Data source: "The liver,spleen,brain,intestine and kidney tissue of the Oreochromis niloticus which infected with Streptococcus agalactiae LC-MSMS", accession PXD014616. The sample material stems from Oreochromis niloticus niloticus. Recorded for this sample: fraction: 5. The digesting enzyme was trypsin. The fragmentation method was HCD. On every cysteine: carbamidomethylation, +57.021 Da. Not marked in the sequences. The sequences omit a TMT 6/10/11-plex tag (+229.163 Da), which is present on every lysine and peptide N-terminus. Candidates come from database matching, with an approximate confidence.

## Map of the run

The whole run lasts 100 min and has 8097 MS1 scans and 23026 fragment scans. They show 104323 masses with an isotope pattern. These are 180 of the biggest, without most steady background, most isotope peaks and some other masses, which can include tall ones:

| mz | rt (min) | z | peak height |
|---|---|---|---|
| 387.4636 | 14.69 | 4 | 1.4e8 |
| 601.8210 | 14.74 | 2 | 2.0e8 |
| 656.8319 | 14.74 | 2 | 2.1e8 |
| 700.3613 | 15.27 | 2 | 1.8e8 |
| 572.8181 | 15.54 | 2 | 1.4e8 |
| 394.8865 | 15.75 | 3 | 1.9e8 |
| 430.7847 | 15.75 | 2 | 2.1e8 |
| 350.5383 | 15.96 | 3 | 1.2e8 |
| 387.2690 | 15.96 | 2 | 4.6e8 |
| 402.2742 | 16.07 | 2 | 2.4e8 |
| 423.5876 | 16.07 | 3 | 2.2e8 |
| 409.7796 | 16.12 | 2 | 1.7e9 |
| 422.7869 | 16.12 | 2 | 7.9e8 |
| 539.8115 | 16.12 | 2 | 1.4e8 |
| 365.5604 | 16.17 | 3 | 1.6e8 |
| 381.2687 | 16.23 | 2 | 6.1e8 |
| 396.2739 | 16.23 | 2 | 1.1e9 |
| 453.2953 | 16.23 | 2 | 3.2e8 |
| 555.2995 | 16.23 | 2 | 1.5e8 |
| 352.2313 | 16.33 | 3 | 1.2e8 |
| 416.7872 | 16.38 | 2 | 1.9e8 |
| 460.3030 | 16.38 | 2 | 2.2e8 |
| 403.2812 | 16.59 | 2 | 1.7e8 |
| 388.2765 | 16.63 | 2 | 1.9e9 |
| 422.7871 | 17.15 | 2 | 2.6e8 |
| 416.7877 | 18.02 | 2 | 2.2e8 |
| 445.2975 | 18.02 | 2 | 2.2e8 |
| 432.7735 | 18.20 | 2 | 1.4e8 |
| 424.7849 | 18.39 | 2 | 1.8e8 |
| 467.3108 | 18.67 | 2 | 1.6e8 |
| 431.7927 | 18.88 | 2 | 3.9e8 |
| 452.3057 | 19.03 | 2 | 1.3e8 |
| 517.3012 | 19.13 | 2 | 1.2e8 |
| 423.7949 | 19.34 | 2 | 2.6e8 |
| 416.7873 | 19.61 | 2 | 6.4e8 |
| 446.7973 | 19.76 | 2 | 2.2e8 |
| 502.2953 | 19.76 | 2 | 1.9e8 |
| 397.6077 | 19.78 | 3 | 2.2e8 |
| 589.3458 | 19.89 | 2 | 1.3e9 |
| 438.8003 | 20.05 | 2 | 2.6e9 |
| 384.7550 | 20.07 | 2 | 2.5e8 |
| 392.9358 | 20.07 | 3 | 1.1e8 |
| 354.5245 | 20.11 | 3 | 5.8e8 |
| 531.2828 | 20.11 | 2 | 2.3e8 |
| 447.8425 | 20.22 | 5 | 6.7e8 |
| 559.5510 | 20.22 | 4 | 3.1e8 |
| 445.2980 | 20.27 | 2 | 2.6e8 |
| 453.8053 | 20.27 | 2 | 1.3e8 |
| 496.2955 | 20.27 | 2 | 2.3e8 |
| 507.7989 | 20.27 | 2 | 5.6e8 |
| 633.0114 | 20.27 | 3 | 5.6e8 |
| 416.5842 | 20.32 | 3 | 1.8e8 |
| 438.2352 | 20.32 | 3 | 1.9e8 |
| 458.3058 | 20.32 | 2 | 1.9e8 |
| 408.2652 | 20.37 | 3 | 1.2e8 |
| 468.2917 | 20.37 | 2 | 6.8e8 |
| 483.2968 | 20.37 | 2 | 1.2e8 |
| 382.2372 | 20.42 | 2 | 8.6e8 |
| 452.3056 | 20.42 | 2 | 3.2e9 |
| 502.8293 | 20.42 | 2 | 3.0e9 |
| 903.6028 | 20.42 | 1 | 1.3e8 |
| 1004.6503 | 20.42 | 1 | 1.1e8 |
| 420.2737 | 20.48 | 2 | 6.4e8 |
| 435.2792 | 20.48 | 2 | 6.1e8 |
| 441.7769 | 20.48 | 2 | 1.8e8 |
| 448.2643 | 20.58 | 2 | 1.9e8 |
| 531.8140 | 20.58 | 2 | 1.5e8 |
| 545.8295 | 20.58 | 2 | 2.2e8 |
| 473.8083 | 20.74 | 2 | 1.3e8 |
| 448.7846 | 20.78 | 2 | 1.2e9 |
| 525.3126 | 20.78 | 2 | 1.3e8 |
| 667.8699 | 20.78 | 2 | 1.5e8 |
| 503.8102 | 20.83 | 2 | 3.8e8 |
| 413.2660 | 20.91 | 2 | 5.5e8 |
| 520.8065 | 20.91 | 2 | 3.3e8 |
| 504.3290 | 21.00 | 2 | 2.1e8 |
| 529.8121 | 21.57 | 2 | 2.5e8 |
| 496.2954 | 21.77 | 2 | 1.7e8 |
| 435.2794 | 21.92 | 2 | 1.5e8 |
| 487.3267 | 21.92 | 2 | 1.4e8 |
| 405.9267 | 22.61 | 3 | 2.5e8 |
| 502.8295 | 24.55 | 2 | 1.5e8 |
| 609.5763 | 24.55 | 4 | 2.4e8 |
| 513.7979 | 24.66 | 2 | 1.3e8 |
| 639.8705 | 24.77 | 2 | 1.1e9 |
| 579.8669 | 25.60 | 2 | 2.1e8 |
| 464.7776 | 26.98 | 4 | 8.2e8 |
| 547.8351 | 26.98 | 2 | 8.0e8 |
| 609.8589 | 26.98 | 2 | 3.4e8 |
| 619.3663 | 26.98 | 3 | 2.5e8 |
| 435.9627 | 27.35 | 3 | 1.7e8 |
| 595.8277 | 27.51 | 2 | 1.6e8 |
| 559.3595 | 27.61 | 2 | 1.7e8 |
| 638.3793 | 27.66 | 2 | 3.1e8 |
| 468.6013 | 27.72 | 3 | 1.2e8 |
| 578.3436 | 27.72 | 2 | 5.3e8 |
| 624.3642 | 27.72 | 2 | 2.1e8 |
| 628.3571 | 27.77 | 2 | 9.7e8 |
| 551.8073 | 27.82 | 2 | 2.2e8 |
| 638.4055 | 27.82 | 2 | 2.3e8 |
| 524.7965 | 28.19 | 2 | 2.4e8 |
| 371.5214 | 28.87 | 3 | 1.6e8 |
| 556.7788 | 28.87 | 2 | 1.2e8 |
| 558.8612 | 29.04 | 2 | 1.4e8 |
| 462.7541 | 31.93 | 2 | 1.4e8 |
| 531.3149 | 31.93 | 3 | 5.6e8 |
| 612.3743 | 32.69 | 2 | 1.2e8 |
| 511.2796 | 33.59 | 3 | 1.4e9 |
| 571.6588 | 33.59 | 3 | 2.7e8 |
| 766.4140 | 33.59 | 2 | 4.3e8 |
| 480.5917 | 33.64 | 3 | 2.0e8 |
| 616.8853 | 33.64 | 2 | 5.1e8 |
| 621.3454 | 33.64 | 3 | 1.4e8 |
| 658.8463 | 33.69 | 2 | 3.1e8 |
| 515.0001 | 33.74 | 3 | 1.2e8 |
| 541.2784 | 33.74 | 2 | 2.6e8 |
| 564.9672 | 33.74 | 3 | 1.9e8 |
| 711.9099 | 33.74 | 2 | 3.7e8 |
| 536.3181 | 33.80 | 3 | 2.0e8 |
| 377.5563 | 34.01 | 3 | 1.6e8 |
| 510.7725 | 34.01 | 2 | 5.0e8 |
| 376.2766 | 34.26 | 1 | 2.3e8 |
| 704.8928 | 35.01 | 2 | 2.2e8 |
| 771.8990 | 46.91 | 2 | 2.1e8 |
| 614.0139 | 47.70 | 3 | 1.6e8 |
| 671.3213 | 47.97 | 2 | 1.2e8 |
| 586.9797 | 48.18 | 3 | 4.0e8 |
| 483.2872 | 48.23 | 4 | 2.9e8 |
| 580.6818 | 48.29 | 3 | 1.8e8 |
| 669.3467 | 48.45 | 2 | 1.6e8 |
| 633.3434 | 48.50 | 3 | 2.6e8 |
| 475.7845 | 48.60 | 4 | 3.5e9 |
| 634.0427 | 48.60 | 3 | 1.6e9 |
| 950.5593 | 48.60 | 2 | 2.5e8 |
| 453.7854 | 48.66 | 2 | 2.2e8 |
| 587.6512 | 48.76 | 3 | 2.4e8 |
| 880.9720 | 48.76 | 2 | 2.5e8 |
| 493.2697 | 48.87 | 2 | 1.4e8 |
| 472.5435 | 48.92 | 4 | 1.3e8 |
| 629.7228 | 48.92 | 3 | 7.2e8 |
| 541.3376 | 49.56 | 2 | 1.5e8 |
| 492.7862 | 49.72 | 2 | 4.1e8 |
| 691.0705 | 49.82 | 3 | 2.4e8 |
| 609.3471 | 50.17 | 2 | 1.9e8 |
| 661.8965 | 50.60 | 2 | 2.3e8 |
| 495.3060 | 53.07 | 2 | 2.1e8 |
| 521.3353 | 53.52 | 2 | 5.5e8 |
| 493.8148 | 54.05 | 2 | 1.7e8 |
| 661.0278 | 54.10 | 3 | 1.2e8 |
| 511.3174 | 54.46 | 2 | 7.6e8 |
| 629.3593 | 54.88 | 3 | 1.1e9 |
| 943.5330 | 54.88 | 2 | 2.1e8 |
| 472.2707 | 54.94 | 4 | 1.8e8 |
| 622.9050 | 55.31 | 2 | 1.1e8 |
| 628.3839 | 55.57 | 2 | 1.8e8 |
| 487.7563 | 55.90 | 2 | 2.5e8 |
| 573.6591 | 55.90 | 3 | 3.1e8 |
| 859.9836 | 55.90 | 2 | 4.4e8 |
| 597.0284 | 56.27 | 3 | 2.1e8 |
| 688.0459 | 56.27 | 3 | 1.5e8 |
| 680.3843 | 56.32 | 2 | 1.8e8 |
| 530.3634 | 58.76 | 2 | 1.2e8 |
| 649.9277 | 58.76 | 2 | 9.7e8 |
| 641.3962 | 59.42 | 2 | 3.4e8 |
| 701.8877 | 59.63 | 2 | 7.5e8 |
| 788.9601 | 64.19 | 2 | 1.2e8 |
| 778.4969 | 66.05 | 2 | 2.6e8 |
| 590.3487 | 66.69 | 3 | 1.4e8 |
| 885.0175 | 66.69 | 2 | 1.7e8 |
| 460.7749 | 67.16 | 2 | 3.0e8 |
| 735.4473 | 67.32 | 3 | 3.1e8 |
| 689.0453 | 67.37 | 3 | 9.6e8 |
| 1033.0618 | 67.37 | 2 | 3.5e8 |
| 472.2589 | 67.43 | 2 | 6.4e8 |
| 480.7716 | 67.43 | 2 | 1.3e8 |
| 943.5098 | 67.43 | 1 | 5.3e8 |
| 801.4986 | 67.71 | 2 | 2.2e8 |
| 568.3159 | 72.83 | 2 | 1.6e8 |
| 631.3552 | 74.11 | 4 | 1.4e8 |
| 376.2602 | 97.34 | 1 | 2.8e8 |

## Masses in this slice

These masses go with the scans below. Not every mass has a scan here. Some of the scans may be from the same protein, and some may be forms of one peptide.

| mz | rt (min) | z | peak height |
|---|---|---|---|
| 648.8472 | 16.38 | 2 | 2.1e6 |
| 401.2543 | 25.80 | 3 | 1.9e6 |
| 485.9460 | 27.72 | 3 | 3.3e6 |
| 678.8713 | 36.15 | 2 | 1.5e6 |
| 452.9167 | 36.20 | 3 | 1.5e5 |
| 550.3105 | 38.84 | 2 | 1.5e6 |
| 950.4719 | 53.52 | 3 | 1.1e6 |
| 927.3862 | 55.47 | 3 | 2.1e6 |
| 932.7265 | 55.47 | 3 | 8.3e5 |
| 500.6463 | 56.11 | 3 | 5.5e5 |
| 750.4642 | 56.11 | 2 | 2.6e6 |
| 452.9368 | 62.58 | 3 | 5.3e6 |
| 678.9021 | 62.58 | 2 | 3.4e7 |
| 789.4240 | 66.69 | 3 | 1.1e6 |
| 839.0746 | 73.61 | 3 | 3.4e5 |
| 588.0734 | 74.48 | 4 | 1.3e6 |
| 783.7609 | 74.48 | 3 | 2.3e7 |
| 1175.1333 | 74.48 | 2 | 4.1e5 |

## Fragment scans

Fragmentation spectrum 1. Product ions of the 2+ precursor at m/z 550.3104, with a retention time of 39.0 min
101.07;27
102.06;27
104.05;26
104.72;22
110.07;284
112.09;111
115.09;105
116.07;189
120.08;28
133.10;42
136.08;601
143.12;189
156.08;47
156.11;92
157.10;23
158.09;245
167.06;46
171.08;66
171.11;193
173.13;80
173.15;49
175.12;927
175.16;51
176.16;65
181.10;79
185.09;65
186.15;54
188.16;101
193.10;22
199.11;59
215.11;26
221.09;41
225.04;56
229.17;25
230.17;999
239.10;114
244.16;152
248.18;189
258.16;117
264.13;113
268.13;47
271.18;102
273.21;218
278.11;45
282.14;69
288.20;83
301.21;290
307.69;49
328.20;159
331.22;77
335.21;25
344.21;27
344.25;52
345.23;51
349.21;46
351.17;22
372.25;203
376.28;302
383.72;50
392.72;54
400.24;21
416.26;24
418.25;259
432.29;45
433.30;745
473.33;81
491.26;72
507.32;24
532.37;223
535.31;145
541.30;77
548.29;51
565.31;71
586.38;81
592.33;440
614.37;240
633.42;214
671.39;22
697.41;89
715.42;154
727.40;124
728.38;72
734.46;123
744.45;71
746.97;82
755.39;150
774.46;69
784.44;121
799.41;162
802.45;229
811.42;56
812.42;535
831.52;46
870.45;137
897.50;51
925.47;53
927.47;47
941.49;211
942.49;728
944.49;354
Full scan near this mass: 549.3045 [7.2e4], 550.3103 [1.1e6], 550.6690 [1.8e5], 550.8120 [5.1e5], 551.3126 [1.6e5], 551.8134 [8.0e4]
Call: AAYGYGIR (confidence 99%)
Source protein: Alpha-1,4 glucan phosphorylase (PYGL, A0A669BSK7)
Assignments:
- 112.09: R-NH3 immonium
- 136.08: Y immonium
- 158.09: y1-NH3
- 175.12: y1
- 230.17: cleaved tag
- 271.18: y2-NH3
- 273.21: a1
- 278.11: GYG internal
- 288.20: y2
- 301.21: b1
- 328.20: y3-NH3
- 344.25: a2
- 345.23: y3
- 372.25: b2
- 491.26: y4-NH3
- 507.32: a3
- 535.31: b3
- 541.30: precursor-H2O++
- 548.29: y5-NH3
- 565.31: y5
- 592.33: b4
- 727.40: a5
- 728.38: y6
- 755.39: b5
- 799.41: y7
- 812.42: b6

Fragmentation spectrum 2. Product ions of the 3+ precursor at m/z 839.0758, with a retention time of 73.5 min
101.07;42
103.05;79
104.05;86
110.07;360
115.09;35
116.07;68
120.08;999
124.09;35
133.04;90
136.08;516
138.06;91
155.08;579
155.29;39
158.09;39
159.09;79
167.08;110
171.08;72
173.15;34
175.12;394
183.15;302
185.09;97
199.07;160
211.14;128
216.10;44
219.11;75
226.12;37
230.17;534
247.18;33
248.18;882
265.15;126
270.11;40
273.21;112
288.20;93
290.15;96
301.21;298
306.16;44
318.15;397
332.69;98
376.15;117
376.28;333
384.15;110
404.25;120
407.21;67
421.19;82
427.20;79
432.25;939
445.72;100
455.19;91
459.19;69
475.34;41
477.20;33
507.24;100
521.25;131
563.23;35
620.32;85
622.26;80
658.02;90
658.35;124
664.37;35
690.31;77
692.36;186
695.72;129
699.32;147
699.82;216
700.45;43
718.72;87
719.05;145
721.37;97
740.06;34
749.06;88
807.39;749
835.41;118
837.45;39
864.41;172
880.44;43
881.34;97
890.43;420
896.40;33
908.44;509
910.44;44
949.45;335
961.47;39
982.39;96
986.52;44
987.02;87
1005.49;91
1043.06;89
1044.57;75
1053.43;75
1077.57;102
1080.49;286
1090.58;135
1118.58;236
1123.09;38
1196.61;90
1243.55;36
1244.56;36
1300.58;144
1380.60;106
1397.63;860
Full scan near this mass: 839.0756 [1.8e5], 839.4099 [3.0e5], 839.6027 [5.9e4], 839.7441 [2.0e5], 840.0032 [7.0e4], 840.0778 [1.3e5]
Call: AMPYDTPIPGYMNNTVNTMR (confidence 99%)
Source protein: Alpha-1,4 glucan phosphorylase (PYGL, A0A669BSK7)
Assignments:
- 104.05: M immonium
- 136.08: Y immonium
- 155.08: PG internal
- 158.09: y1-NH3
- 175.12: y1
- 183.15: PI-CO internal
- 211.14: PI internal
- 216.10: NT internal
- 230.17: cleaved tag
- 273.21: a1
- 301.21: b1
- 306.16: y2
- 318.15: PGY internal
- 376.15: PYD internal
- 404.25: a2
- 407.21: y3
- 432.25: b2
- 477.20: PYDT internal
- 521.25: y4
- 563.23: PGYMN internal
- 620.32: y5
- 664.37: a4
- 690.31: y12-H2O++
- 692.36: b4
- 699.32: y12++
- 699.82: y12++ isotope
- 721.37: y6
- 807.39: b5
- 835.41: y7
- 880.44: a6
- 890.43: b6-H2O
- 908.44: b6
- 949.45: y8
- 1005.49: b7
- 1080.49: y9
- 1090.58: a8
- 1118.58: b8
- 1243.55: y10
- 1244.56: y10 isotope
- 1300.58: y11
- 1380.60: y12-NH3
- 1397.63: y12

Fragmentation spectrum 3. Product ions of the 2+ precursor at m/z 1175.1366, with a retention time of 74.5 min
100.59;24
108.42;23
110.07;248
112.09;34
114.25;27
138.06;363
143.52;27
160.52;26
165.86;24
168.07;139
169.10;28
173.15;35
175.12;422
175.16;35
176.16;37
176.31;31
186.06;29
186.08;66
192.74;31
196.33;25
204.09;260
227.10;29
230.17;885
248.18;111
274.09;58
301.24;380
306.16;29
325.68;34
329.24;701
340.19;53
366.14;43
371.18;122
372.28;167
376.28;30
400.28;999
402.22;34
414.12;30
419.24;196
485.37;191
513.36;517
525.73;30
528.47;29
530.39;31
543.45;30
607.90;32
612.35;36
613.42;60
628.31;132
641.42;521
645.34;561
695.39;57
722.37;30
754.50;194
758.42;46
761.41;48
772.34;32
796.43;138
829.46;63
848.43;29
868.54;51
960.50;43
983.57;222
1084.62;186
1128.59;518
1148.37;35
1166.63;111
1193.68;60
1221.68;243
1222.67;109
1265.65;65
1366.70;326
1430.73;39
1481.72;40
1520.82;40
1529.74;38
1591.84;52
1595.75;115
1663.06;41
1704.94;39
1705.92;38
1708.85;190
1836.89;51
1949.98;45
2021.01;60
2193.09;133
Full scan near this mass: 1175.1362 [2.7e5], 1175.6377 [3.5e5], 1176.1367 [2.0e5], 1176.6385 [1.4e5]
Call: VAIQLNDTHPAMAIPELMR (confidence 99%)
Source protein: Alpha-1,4 glucan phosphorylase (PYGL, A0A669BSK7)
Assignments:
- 110.07: H immonium
- 112.09: R-NH3 immonium
- 169.10: PA internal
- 175.12: y1
- 227.10: PE internal
- 230.17: cleaved tag
- 301.24: a1
- 306.16: y2
- 329.24: b1
- 340.19: IPE internal
- 371.18: PAMA internal
- 372.28: a2
- 400.28: b2
- 402.22: y3-NH3
- 419.24: y3
- 485.37: a3
- 513.36: b3
- 613.42: a4
- 628.31: y5-NH3
- 641.42: b4
- 645.34: y5
- 695.39: b11++
- 754.50: b5
- 758.42: y6
- 796.43: b13++
- 829.46: y7
- 868.54: b6
- 960.50: y8
- 983.57: b7
- 1084.62: b8
- 1128.59: y10
- 1166.63: precursor-NH3++
- 1193.68: a9
- 1221.68: b9
- 1265.65: y11
- 1366.70: y12
- 1481.72: y13
- 1520.82: b12
- 1591.84: b13
- 1595.75: y14
- 1704.94: b14
- 1708.85: y15
- 1836.89: y16
- 1949.98: y17
- 2021.01: y18

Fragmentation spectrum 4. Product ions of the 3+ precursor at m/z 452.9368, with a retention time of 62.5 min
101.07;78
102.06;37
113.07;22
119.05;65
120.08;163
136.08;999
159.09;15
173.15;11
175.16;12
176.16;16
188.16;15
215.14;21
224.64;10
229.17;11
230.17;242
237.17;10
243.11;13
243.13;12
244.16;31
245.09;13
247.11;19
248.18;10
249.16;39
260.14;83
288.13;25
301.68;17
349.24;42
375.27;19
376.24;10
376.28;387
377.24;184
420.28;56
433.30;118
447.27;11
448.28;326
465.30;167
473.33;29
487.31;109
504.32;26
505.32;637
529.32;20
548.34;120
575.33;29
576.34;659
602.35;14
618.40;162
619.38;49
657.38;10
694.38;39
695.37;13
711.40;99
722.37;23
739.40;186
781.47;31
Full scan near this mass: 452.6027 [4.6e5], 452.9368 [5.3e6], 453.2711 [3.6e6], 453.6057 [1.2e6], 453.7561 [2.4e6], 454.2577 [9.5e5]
Call: FAQYLEK (confidence 99%)
Source protein: Alpha-1,4 glucan phosphorylase (PYGL, A0A669BSK7)
Assignments:
- 101.07: Q immonium
- 102.06: E immonium
- 120.08: F immonium
- 136.08: Y immonium
- 215.14: LE-CO internal
- 230.17: cleaved tag
- 243.13: LE internal
- 244.16: y2-H2O++
- 349.24: a1
- 376.28: y1
- 377.24: b1
- 420.28: a2
- 448.28: b2
- 487.31: y2-H2O
- 505.32: y2
- 548.34: a3
- 576.34: b3
- 618.40: y3
- 711.40: a4
- 722.37: b4-NH3
- 739.40: b4
- 781.47: y4

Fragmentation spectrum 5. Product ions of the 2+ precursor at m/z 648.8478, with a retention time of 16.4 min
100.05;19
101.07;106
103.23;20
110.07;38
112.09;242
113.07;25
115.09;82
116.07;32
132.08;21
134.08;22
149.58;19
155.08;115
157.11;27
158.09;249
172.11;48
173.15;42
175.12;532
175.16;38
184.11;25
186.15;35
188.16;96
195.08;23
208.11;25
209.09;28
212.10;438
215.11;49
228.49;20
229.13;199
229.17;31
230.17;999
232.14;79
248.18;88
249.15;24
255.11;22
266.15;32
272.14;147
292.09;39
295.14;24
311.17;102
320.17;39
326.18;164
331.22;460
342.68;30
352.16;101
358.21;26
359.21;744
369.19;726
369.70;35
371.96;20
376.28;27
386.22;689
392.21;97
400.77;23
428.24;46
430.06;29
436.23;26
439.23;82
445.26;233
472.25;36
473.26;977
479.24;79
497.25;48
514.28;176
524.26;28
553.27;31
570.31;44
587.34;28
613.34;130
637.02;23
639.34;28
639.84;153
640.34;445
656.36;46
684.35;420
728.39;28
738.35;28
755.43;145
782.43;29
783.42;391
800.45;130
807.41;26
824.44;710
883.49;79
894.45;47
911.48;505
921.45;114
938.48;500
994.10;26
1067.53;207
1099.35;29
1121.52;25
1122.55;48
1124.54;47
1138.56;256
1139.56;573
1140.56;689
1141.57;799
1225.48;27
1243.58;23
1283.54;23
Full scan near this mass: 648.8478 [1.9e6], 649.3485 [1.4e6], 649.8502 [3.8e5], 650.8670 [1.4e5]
Call: ENPNVQPGGR (confidence 99%)
Source protein: Beta-1,4-galactosyltransferase (LOC100692970, A0A669D2P4)
Assignments:
- 101.07: Q immonium
- 112.09: R-NH3 immonium
- 155.08: PG internal
- 157.11: y1-H2O
- 158.09: y1-NH3
- 175.12: y1
- 184.11: NP-CO internal
- 212.10: NP internal
- 215.11: y2-NH3
- 230.17: cleaved tag
- 232.14: y2
- 272.14: y3-NH3
- 311.17: PNV internal
- 331.22: a1
- 359.21: b1
- 369.19: y4-NH3
- 386.22: y4
- 439.23: PNVQ internal
- 445.26: a2
- 473.26: b2
- 497.25: y5-NH3
- 514.28: y5
- 570.31: b3
- 613.34: y6
- 639.84: precursor-H2O++
- 640.34: precursor-NH3++
- 656.36: a4
- 684.35: b4
- 755.43: a5
- 783.42: b5
- 807.41: y8-NH3
- 824.44: y8
- 883.49: a6
- 894.45: b6-NH3
- 911.48: b6
- 921.45: y9-NH3
- 938.48: y9

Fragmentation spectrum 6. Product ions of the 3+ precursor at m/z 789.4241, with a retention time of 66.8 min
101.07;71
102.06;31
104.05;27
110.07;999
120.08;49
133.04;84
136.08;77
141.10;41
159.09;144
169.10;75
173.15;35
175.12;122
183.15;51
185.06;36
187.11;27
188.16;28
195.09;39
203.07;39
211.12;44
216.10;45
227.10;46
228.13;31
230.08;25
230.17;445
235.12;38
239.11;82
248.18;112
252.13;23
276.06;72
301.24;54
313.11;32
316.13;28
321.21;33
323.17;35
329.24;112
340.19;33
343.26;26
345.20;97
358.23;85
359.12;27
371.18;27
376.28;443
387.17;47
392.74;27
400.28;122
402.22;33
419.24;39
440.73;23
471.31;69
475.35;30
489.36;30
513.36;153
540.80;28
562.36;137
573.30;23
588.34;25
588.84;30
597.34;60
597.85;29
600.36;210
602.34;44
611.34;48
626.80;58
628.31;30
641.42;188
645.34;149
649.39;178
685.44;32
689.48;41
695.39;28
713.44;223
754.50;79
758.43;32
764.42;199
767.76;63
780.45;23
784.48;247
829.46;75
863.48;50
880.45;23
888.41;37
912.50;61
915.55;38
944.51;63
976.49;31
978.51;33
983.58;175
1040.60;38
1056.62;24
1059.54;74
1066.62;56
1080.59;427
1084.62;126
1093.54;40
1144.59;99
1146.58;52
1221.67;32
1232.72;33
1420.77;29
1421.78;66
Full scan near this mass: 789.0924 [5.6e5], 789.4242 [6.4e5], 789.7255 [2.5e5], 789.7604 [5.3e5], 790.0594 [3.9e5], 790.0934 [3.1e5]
Call: VAIQLNDTHPAM(ox)AIPELMR isolated at M+1 (confidence 99%)
Source protein: Alpha-1,4 glucan phosphorylase (PYGL, A0A669BSK7)
Assignments:
- 101.07: Q immonium
- 102.06: E immonium
- 104.05: M immonium
- 110.07: H immonium
- 175.12: y1
- 230.17: cleaved tag
- 301.24: a1
- 316.13: PAM(ox) internal
- 323.17: y5++
- 329.24: b1
- 340.19: IPE internal
- 387.17: PAM(ox)A internal
- 400.28: b2
- 402.22: y3-NH3
- 419.24: y3
- 513.36: b3
- 602.34: b9-H2O++
- 611.34: b9++
- 628.31: y5-NH3
- 641.42: b4
- 645.34: y5
- 695.39: b11++
- 754.50: b5
- 758.43: y6
- 767.76: precursor-CH4SO+++
- 829.46: y7
- 912.50: y8-CH4SO
- 976.49: y8
- 983.58: b7
- 1056.62: a8
- 1066.62: b8-H2O
- 1080.59: y10-CH4SO
- 1084.62: b8
- 1144.59: y10
- 1221.67: b9

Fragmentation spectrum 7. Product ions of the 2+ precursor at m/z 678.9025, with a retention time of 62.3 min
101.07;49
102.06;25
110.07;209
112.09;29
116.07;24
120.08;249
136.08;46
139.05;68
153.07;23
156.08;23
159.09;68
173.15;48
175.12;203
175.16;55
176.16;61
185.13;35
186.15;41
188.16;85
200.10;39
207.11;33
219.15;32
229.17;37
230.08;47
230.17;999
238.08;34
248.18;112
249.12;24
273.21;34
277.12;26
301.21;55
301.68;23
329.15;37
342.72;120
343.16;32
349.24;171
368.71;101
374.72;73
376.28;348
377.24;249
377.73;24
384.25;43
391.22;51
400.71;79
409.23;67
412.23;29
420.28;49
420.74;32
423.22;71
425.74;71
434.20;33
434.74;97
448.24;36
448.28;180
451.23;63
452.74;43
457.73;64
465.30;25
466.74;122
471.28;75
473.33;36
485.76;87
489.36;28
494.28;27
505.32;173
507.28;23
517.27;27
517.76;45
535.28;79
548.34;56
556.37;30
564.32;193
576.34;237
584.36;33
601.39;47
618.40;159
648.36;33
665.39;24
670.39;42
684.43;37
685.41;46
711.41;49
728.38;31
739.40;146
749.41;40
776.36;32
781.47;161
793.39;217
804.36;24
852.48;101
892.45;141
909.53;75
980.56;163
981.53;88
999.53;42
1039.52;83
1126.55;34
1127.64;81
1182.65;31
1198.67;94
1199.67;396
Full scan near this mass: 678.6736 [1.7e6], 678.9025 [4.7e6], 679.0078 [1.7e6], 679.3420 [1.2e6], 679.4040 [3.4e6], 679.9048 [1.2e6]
Same neutral mass as scan 4, in a different charge state and at about the same time. Recurring here: that scan's b1, b2, b3, b4, y1, y2, y3 and y4.
Call: FAQYLEK (confidence 99%)
Source protein: Alpha-1,4 glucan phosphorylase (PYGL, A0A669BSK7)
Assignments:
- 101.07: Q immonium
- 102.06: E immonium
- 120.08: F immonium
- 136.08: Y immonium
- 230.17: cleaved tag
- 349.24: a1
- 376.28: y1
- 377.24: b1
- 420.28: a2
- 448.28: b2
- 505.32: y2
- 548.34: a3
- 576.34: b3
- 618.40: y3
- 670.39: precursor-NH3++
- 711.41: a4
- 739.40: b4
- 781.47: y4
- 852.48: b5
- 909.53: y5
- 980.56: y6
- 981.53: b6

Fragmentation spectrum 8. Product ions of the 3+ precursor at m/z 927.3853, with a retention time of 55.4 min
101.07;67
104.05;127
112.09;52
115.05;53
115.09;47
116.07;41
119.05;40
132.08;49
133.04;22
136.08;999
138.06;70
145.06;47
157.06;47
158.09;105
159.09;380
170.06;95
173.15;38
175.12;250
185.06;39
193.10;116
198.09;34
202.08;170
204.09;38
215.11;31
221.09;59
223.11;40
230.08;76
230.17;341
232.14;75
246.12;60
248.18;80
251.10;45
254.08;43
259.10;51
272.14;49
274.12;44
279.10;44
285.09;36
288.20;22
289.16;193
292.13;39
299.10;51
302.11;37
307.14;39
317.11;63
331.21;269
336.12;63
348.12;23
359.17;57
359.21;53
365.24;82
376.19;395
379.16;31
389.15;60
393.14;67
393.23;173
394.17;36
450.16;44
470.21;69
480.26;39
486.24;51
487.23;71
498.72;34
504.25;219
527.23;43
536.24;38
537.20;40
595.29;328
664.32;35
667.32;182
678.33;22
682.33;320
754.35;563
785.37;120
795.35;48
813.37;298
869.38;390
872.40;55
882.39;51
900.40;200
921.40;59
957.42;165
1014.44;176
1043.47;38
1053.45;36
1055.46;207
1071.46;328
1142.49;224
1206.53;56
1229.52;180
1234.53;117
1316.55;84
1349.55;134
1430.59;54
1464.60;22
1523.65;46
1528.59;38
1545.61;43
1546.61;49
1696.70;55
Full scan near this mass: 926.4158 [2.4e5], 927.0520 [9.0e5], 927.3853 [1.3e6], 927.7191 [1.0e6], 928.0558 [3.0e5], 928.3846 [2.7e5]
Call: YSDSMSGGGYDNSSSWDSYQSGGR isolated at M+1 (confidence 98%)
Source protein: a variant or close relative of Heterogeneous nuclear ribonucleoprotein K (HNRNPK, A0A669CGM5)
Assignments:
- 101.07: Q immonium
- 104.05: M immonium
- 112.09: R-NH3 immonium
- 115.05: GG internal
- 136.08: Y immonium
- 145.06: SG internal
- 158.09: y1-NH3
- 159.09: W immonium
- 175.12: y1
- 193.10: GY-CO internal
- 202.08: NS internal
- 215.11: y2-NH3
- 221.09: GY internal
- 223.11: SY-CO internal
- 230.08: DN internal
- 230.17: cleaved tag
- 232.14: y2
- 246.12: SW-CO internal
- 251.10: SY internal
- 259.10: SGGG internal
- 272.14: y3-NH3
- 274.12: SW internal
- 279.10: YD internal
- 289.16: y3
- 292.13: YQ internal
- 299.10: DNS-H2O internal
- 302.11: WD internal
- 317.11: DNS internal
- 336.12: GYD internal
- 359.17: y4-NH3
- 365.24: a1
- 376.19: y4
- 379.16: SYQ internal
- 389.15: SWD internal
- 393.14: YDN internal
- 393.23: b1
- 450.16: GYDN internal
- 480.26: b2
- 486.24: y5-H2O
- 487.23: y5-NH3
- 504.25: y5
- 595.29: b3
- 664.32: b4-H2O
- 667.32: y6
- 682.33: b4
- 754.35: y7
- 785.37: a5
- 795.35: b5-H2O
- 813.37: b5
- 869.38: y8
- 872.40: a6
- 882.39: b6-H2O
- 900.40: b6
- 957.42: b7
- 1014.44: b8
- 1043.47: a9
- 1053.45: b9-H2O
- 1055.46: y9
- 1071.46: b9
- 1142.49: y10
- 1206.53: a10
- 1229.52: y11
- 1234.53: b10
- 1316.55: y12
- 1349.55: b11
- 1430.59: y13
- 1528.59: y14-NH3
- 1545.61: y14
- 1546.61: y14 isotope

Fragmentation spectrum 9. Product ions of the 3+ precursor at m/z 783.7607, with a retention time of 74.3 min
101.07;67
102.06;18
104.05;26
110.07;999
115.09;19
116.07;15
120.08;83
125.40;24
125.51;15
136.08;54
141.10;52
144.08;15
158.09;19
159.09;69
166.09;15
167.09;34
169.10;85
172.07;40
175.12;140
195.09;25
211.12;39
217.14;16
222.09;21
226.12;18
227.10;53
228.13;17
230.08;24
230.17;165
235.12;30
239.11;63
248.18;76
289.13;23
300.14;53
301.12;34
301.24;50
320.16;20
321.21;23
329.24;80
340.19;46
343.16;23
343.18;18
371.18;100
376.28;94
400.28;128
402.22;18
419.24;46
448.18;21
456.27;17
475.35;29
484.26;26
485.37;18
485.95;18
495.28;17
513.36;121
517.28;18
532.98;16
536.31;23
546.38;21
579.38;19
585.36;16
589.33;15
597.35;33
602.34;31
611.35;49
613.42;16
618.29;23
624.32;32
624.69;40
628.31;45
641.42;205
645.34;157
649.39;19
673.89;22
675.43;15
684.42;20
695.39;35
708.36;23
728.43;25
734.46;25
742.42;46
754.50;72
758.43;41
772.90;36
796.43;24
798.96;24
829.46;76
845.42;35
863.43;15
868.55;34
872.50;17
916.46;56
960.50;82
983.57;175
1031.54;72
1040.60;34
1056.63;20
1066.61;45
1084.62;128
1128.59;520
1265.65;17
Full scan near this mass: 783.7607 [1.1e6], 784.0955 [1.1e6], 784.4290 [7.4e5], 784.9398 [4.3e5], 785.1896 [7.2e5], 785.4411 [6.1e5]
The same neutral mass as scan 3, at another charge and at about the same time. Recurring here: that scan's y1, y3, y5, y6, y7, y8, y10 and y11.
Call: VAIQLNDTHPAMAIPELMR (confidence 99%)
Source protein: Alpha-1,4 glucan phosphorylase (PYGL, A0A669BSK7)
Assignments:
- 101.07: Q immonium
- 102.06: E immonium
- 104.05: M immonium
- 110.07: H immonium
- 141.10: PA-CO internal
- 158.09: y1-NH3
- 169.10: PA internal
- 175.12: y1
- 211.12: TH-CO internal
- 227.10: PE internal
- 228.13: LN internal
- 230.08: ND internal
- 230.17: cleaved tag
- 235.12: HP internal
- 239.11: TH internal
- 289.13: y2-NH3
- 300.14: PAM internal
- 301.24: a1
- 329.24: b1
- 340.19: IPE internal
- 343.16: LND internal
- 371.18: PAMA internal
- 400.28: b2
- 402.22: y3-NH3
- 419.24: y3
- 484.26: PAMAI internal
- 485.37: a3
- 513.36: b3
- 602.34: b9-H2O++
- 611.35: b9++
- 613.42: a4
- 624.32: y11-H2O++
- 628.31: y5-NH3
- 641.42: b4
- 645.34: y5
- 695.39: b11++
- 754.50: b5
- 758.43: y6
- 796.43: b13++
- 829.46: y7
- 868.55: b6
- 960.50: y8
- 983.57: b7
- 1031.54: y9
- 1056.63: a8
- 1066.61: b8-H2O
- 1084.62: b8
- 1128.59: y10
- 1265.65: y11

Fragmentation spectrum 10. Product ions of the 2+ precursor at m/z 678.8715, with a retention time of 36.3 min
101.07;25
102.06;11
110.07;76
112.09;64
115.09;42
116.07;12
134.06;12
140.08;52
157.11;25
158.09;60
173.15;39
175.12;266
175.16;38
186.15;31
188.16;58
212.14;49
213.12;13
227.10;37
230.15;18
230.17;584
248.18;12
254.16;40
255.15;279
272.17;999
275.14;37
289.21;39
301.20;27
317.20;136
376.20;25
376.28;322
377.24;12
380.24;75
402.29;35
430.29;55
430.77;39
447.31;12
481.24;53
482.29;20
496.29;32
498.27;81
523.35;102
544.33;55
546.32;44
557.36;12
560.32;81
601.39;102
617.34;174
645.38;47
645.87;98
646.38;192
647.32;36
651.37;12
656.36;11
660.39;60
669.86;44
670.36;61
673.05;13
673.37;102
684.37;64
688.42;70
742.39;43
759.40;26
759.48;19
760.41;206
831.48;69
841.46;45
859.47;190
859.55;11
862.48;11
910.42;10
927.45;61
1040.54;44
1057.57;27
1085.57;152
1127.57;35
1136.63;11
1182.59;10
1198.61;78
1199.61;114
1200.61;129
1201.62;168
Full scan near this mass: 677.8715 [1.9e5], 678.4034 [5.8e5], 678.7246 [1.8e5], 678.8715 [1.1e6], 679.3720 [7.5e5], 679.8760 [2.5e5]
Call: SINESVPEPR (confidence 99%)
Source protein: mannose-1-phosphate guanylyltransferase (GMPPB, A0A669B306)
Assignments:
- 102.06: E immonium
- 112.09: R-NH3 immonium
- 157.11: y1-H2O
- 158.09: y1-NH3
- 175.12: y1
- 227.10: PE internal
- 230.17: cleaved tag
- 254.16: y2-H2O
- 255.15: y2-NH3
- 272.17: y2
- 289.21: a1
- 317.20: b1
- 402.29: a2
- 430.29: b2
- 481.24: y4-NH3
- 498.27: y4
- 544.33: b3
- 645.38: a4
- 669.86: precursor-H2O++
- 670.36: precursor-NH3++
- 673.37: b4
- 684.37: y6
- 742.39: b5-H2O
- 760.41: b5
- 831.48: a6
- 841.46: b6-H2O
- 859.47: b6
- 910.42: y8-NH3
- 927.45: y8
- 1040.54: y9
- 1057.57: a8
- 1085.57: b8

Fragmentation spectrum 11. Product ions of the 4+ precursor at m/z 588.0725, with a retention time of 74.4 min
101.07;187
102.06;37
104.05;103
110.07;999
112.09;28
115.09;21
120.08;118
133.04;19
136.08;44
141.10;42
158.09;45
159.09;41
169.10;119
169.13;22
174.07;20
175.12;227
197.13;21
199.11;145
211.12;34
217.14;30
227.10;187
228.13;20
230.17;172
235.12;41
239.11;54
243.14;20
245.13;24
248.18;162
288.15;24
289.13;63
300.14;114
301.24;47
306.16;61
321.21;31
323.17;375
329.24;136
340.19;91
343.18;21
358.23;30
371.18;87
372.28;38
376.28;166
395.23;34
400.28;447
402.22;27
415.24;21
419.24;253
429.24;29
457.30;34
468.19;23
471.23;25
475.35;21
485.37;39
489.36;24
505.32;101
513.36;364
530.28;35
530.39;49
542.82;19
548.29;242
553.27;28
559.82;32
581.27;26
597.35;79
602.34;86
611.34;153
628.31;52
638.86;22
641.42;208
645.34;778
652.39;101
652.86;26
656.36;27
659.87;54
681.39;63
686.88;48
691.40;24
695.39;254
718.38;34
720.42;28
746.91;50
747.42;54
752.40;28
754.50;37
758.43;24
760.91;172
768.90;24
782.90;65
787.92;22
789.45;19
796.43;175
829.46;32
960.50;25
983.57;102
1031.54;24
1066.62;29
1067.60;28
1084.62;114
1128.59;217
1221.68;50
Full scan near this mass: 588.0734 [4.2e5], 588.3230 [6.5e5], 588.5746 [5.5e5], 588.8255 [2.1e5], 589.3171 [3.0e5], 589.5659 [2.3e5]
The same neutral mass as scan 9, in a different charge state and at about the same time. The peaks in common include scan 9's y1, y3, y5, y6, y7, y8, y9 and y10.
Call: VAIQLNDTHPAMAIPELMR (confidence 99%)
Source protein: Alpha-1,4 glucan phosphorylase (PYGL, A0A669BSK7)
Assignments:
- 101.07: Q immonium
- 102.06: E immonium
- 104.05: M immonium
- 110.07: H immonium
- 112.09: R-NH3 immonium
- 141.10: PA-CO internal
- 158.09: y1-NH3
- 169.10: PA internal
- 175.12: y1
- 199.11: PE-CO internal
- 211.12: TH-CO internal
- 217.14: LM-CO internal
- 227.10: PE internal
- 228.13: LN internal
- 230.17: cleaved tag
- 235.12: HP internal
- 239.11: TH internal
- 243.14: EL internal
- 245.13: LM internal
- 289.13: y2-NH3
- 300.14: PAM internal
- 301.24: a1
- 306.16: y2
- 323.17: y5++
- 329.24: b1
- 340.19: IPE internal
- 371.18: PAMA internal
- 372.28: a2
- 400.28: b2
- 402.22: y3-NH3
- 419.24: y3
- 468.19: NDTH internal
- 471.23: PELM internal
- 485.37: a3
- 513.36: b3
- 530.28: y4-H2O
- 548.29: y4
- 602.34: b9-H2O++
- 611.34: b9++
- 628.31: y5-NH3
- 641.42: b4
- 645.34: y5
- 659.87: b10++
- 686.88: b11-NH3++
- 695.39: b11++
- 752.40: b12-NH3++
- 754.50: b5
- 758.43: y6
- 760.91: b12++
- 787.92: b13-NH3++
- 796.43: b13++
- 829.46: y7
- 960.50: y8
- 983.57: b7
- 1031.54: y9
- 1066.62: b8-H2O
- 1067.60: b8-NH3
- 1084.62: b8
- 1128.59: y10
- 1221.68: b9

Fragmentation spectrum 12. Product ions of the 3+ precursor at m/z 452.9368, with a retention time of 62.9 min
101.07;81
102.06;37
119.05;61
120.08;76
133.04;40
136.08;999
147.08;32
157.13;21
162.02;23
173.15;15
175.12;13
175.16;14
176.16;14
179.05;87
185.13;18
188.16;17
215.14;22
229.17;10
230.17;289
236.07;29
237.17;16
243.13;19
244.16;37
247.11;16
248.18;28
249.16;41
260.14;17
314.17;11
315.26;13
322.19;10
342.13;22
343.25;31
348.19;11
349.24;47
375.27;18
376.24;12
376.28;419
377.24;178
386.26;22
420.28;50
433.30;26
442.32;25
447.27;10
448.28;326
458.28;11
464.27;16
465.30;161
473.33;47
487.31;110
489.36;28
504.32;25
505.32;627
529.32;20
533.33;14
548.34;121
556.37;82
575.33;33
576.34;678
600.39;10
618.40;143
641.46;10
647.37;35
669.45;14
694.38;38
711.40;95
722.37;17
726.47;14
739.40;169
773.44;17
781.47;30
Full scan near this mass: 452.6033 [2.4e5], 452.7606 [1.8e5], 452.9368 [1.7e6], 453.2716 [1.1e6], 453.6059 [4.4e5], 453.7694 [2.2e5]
The same precursor as scan 4 and at about the same time. The peaks in common include scan 4's b1, b2, b3, b4, y1, y2, y3 and y4.
Call: FAQYLEK (confidence 99%)
Source protein: Alpha-1,4 glucan phosphorylase (PYGL, A0A669BSK7)
Assignments:
- 101.07: Q immonium
- 102.06: E immonium
- 120.08: F immonium
- 136.08: Y immonium
- 215.14: LE-CO internal
- 230.17: cleaved tag
- 243.13: LE internal
- 244.16: y2-H2O++
- 349.24: a1
- 376.28: y1
- 377.24: b1
- 420.28: a2
- 448.28: b2
- 487.31: y2-H2O
- 505.32: y2
- 548.34: a3
- 576.34: b3
- 600.39: y3-H2O
- 618.40: y3
- 711.40: a4
- 722.37: b4-NH3
- 739.40: b4
- 781.47: y4

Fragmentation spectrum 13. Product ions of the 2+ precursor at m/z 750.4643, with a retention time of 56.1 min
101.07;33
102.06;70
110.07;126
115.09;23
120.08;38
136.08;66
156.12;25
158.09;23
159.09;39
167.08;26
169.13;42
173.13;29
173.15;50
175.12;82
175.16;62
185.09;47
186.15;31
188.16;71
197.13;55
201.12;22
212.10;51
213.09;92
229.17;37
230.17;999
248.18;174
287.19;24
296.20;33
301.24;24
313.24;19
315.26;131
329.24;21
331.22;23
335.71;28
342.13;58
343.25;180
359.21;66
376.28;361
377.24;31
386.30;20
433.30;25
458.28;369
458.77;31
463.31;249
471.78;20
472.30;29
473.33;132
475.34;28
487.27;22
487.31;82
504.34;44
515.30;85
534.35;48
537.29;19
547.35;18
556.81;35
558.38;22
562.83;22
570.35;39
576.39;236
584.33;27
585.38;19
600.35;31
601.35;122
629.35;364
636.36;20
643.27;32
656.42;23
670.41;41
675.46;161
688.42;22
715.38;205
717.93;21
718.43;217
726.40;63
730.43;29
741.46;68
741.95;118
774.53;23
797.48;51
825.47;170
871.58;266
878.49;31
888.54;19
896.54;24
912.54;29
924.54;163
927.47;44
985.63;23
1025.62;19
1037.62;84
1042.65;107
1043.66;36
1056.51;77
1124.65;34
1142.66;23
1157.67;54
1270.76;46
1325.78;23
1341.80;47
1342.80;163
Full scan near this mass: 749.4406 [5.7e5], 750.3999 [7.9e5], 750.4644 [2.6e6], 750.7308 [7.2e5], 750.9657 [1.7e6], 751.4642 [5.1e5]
Call: LDGNPVVLSK (confidence 99%)
Source protein: Mimecan (OGN, I3IVI1)
Assignments:
- 169.13: PV-CO internal
- 173.13: LS-CO internal
- 197.13: PV internal
- 201.12: LS internal
- 212.10: NP internal
- 230.17: cleaved tag
- 296.20: PVV internal
- 315.26: a1
- 343.25: b1
- 376.28: y1
- 458.28: b2
- 463.31: y2
- 487.31: a3
- 515.30: b3
- 558.38: y3-H2O
- 576.39: y3
- 601.35: a4
- 629.35: b4
- 675.46: y4
- 726.40: b5
- 741.46: precursor-H2O++
- 741.95: precursor-NH3++
- 774.53: y5
- 797.48: a6
- 825.47: b6
- 871.58: y6
- 896.54: a7
- 924.54: b7
- 985.63: y7
- 1025.62: y8-NH3
- 1037.62: b8
- 1042.65: y8
- 1124.65: b9
- 1157.67: y9

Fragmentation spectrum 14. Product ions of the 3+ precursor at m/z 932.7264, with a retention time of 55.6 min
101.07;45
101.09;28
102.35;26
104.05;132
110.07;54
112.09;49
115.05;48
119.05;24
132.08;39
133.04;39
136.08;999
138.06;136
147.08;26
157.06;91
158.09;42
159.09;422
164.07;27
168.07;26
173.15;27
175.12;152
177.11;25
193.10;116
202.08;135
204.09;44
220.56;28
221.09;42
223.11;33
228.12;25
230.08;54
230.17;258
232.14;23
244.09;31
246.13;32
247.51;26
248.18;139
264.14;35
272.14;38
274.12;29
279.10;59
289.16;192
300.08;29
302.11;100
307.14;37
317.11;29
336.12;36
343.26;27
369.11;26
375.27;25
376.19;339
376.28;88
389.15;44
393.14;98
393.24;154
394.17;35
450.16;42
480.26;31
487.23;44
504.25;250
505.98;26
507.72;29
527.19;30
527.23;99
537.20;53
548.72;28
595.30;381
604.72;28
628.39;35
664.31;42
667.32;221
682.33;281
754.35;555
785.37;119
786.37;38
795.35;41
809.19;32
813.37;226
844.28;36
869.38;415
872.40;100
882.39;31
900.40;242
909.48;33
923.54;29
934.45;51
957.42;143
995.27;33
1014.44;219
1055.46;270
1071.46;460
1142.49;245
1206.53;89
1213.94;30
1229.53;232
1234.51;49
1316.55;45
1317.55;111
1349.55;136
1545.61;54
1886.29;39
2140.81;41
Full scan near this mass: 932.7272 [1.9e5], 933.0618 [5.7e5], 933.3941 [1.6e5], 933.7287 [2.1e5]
Call: YSDSMSGGGYDNSSSW(ox)DSYQSGGR isolated at M+1 (confidence 90%)
Source protein: a variant or close relative of Heterogeneous nuclear ribonucleoprotein K (HNRNPK, A0A669CGM5)
Assignments:
- 101.07: Q immonium
- 104.05: M immonium
- 112.09: R-NH3 immonium
- 115.05: GG internal
- 136.08: Y immonium
- 158.09: y1-NH3
- 159.09: W immonium
- 175.12: y1
- 193.10: GY-CO internal
- 202.08: NS internal
- 221.09: GY internal
- 230.08: DN internal
- 230.17: cleaved tag
- 232.14: y2
- 272.14: y3-NH3
- 279.10: YD internal
- 289.16: y3
- 317.11: DNS internal
- 336.12: GYD internal
- 376.19: y4
- 393.14: YDN internal
- 393.24: b1
- 450.16: GYDN internal
- 480.26: b2
- 487.23: y5-NH3
- 504.25: y5
- 595.30: b3
- 664.31: b4-H2O
- 667.32: y6
- 682.33: b4
- 754.35: y7
- 785.37: a5
- 795.35: b5-H2O
- 813.37: b5
- 869.38: y8
- 872.40: a6
- 882.39: b6-H2O
- 900.40: b6
- 957.42: b7
- 1014.44: b8
- 1071.46: b9
- 1206.53: a10
- 1234.51: b10
- 1349.55: b11

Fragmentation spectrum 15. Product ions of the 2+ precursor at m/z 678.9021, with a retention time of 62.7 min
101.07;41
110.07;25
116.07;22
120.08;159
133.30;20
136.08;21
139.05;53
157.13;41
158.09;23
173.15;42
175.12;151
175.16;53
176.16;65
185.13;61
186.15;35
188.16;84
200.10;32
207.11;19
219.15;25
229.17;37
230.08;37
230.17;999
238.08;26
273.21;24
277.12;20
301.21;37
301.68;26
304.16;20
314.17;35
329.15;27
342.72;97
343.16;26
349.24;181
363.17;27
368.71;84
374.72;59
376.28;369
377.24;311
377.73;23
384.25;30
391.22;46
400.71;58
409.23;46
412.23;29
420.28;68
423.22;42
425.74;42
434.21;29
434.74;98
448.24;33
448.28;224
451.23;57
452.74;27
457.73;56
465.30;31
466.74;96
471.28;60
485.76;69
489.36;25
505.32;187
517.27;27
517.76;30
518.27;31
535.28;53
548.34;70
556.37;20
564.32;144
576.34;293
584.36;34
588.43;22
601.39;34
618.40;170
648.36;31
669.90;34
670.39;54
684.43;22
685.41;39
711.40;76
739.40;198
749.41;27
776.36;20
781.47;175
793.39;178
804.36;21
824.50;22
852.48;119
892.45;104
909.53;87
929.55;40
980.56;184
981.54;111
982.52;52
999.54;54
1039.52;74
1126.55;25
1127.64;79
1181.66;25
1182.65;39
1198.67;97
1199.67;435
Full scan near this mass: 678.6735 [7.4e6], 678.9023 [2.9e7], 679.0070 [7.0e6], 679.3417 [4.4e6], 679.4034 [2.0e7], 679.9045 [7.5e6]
Same precursor as scan 7 and at about the same time. The peaks in common include scan 7's b4, b5, y1, y2, y3, y4, y5 and y6.
Call: FAQYLEK (confidence 99%)
Source protein: Alpha-1,4 glucan phosphorylase (PYGL, A0A669BSK7)
Assignments:
- 101.07: Q immonium
- 120.08: F immonium
- 136.08: Y immonium
- 230.17: cleaved tag
- 349.24: a1
- 363.17: AQY internal
- 376.28: y1
- 377.24: b1
- 420.28: a2
- 448.28: b2
- 505.32: y2
- 548.34: a3
- 576.34: b3
- 618.40: y3
- 669.90: precursor-H2O++
- 670.39: precursor-NH3++
- 711.40: a4
- 739.40: b4
- 781.47: y4
- 852.48: b5
- 909.53: y5
- 980.56: y6

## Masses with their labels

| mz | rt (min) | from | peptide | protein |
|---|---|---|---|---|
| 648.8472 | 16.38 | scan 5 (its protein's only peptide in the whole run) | ENPNVQPGGR | Beta-1,4-galactosyltransferase (A0A669D2P4) (rests on one peptide) |
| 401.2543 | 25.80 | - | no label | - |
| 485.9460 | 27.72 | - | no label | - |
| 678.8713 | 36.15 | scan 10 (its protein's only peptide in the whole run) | SINESVPEPR | GMPPB (rests on one peptide) |
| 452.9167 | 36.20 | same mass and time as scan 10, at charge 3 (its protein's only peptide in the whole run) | SINESVPEPR | GMPPB (rests on one peptide) |
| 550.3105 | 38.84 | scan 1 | AAYGYGIR | PYGL |
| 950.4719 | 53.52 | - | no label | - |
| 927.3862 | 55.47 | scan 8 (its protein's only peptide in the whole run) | YSDSMSGGGYDNSSSWDSYQSGGR isolated at M+1 | a variant or close relative of HNRNPK (rests on one peptide) |
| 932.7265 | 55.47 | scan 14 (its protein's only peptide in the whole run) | YSDSMSGGGYDNSSSW(ox)DSYQSGGR isolated at M+1 | a variant or close relative of HNRNPK (rests on one peptide) |
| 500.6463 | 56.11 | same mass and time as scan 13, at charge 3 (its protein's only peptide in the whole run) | LDGNPVVLSK | OGN (rests on one peptide) |
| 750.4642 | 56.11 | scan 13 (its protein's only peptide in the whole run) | LDGNPVVLSK | OGN (rests on one peptide) |
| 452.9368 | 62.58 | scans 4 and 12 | FAQYLEK | PYGL |
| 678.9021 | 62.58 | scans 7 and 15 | FAQYLEK | PYGL |
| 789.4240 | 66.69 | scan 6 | VAIQLNDTHPAM(ox)AIPELMR isolated at M+1 | PYGL |
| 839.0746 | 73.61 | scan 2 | AMPYDTPIPGYMNNTVNTMR | PYGL |
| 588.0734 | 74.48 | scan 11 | VAIQLNDTHPAMAIPELMR | PYGL |
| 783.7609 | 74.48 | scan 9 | VAIQLNDTHPAMAIPELMR | PYGL |
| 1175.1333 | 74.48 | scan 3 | VAIQLNDTHPAMAIPELMR | PYGL |

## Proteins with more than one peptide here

- Scans 1, 2, 3, 4, 6, 7, 9, 11, 12 and 15: 4 peptides of Alpha-1,4 glucan phosphorylase (PYGL, A0A669BSK7). These scans cover residues 154-161, 224-243, 332-350 and 544-550 of its 869 residues.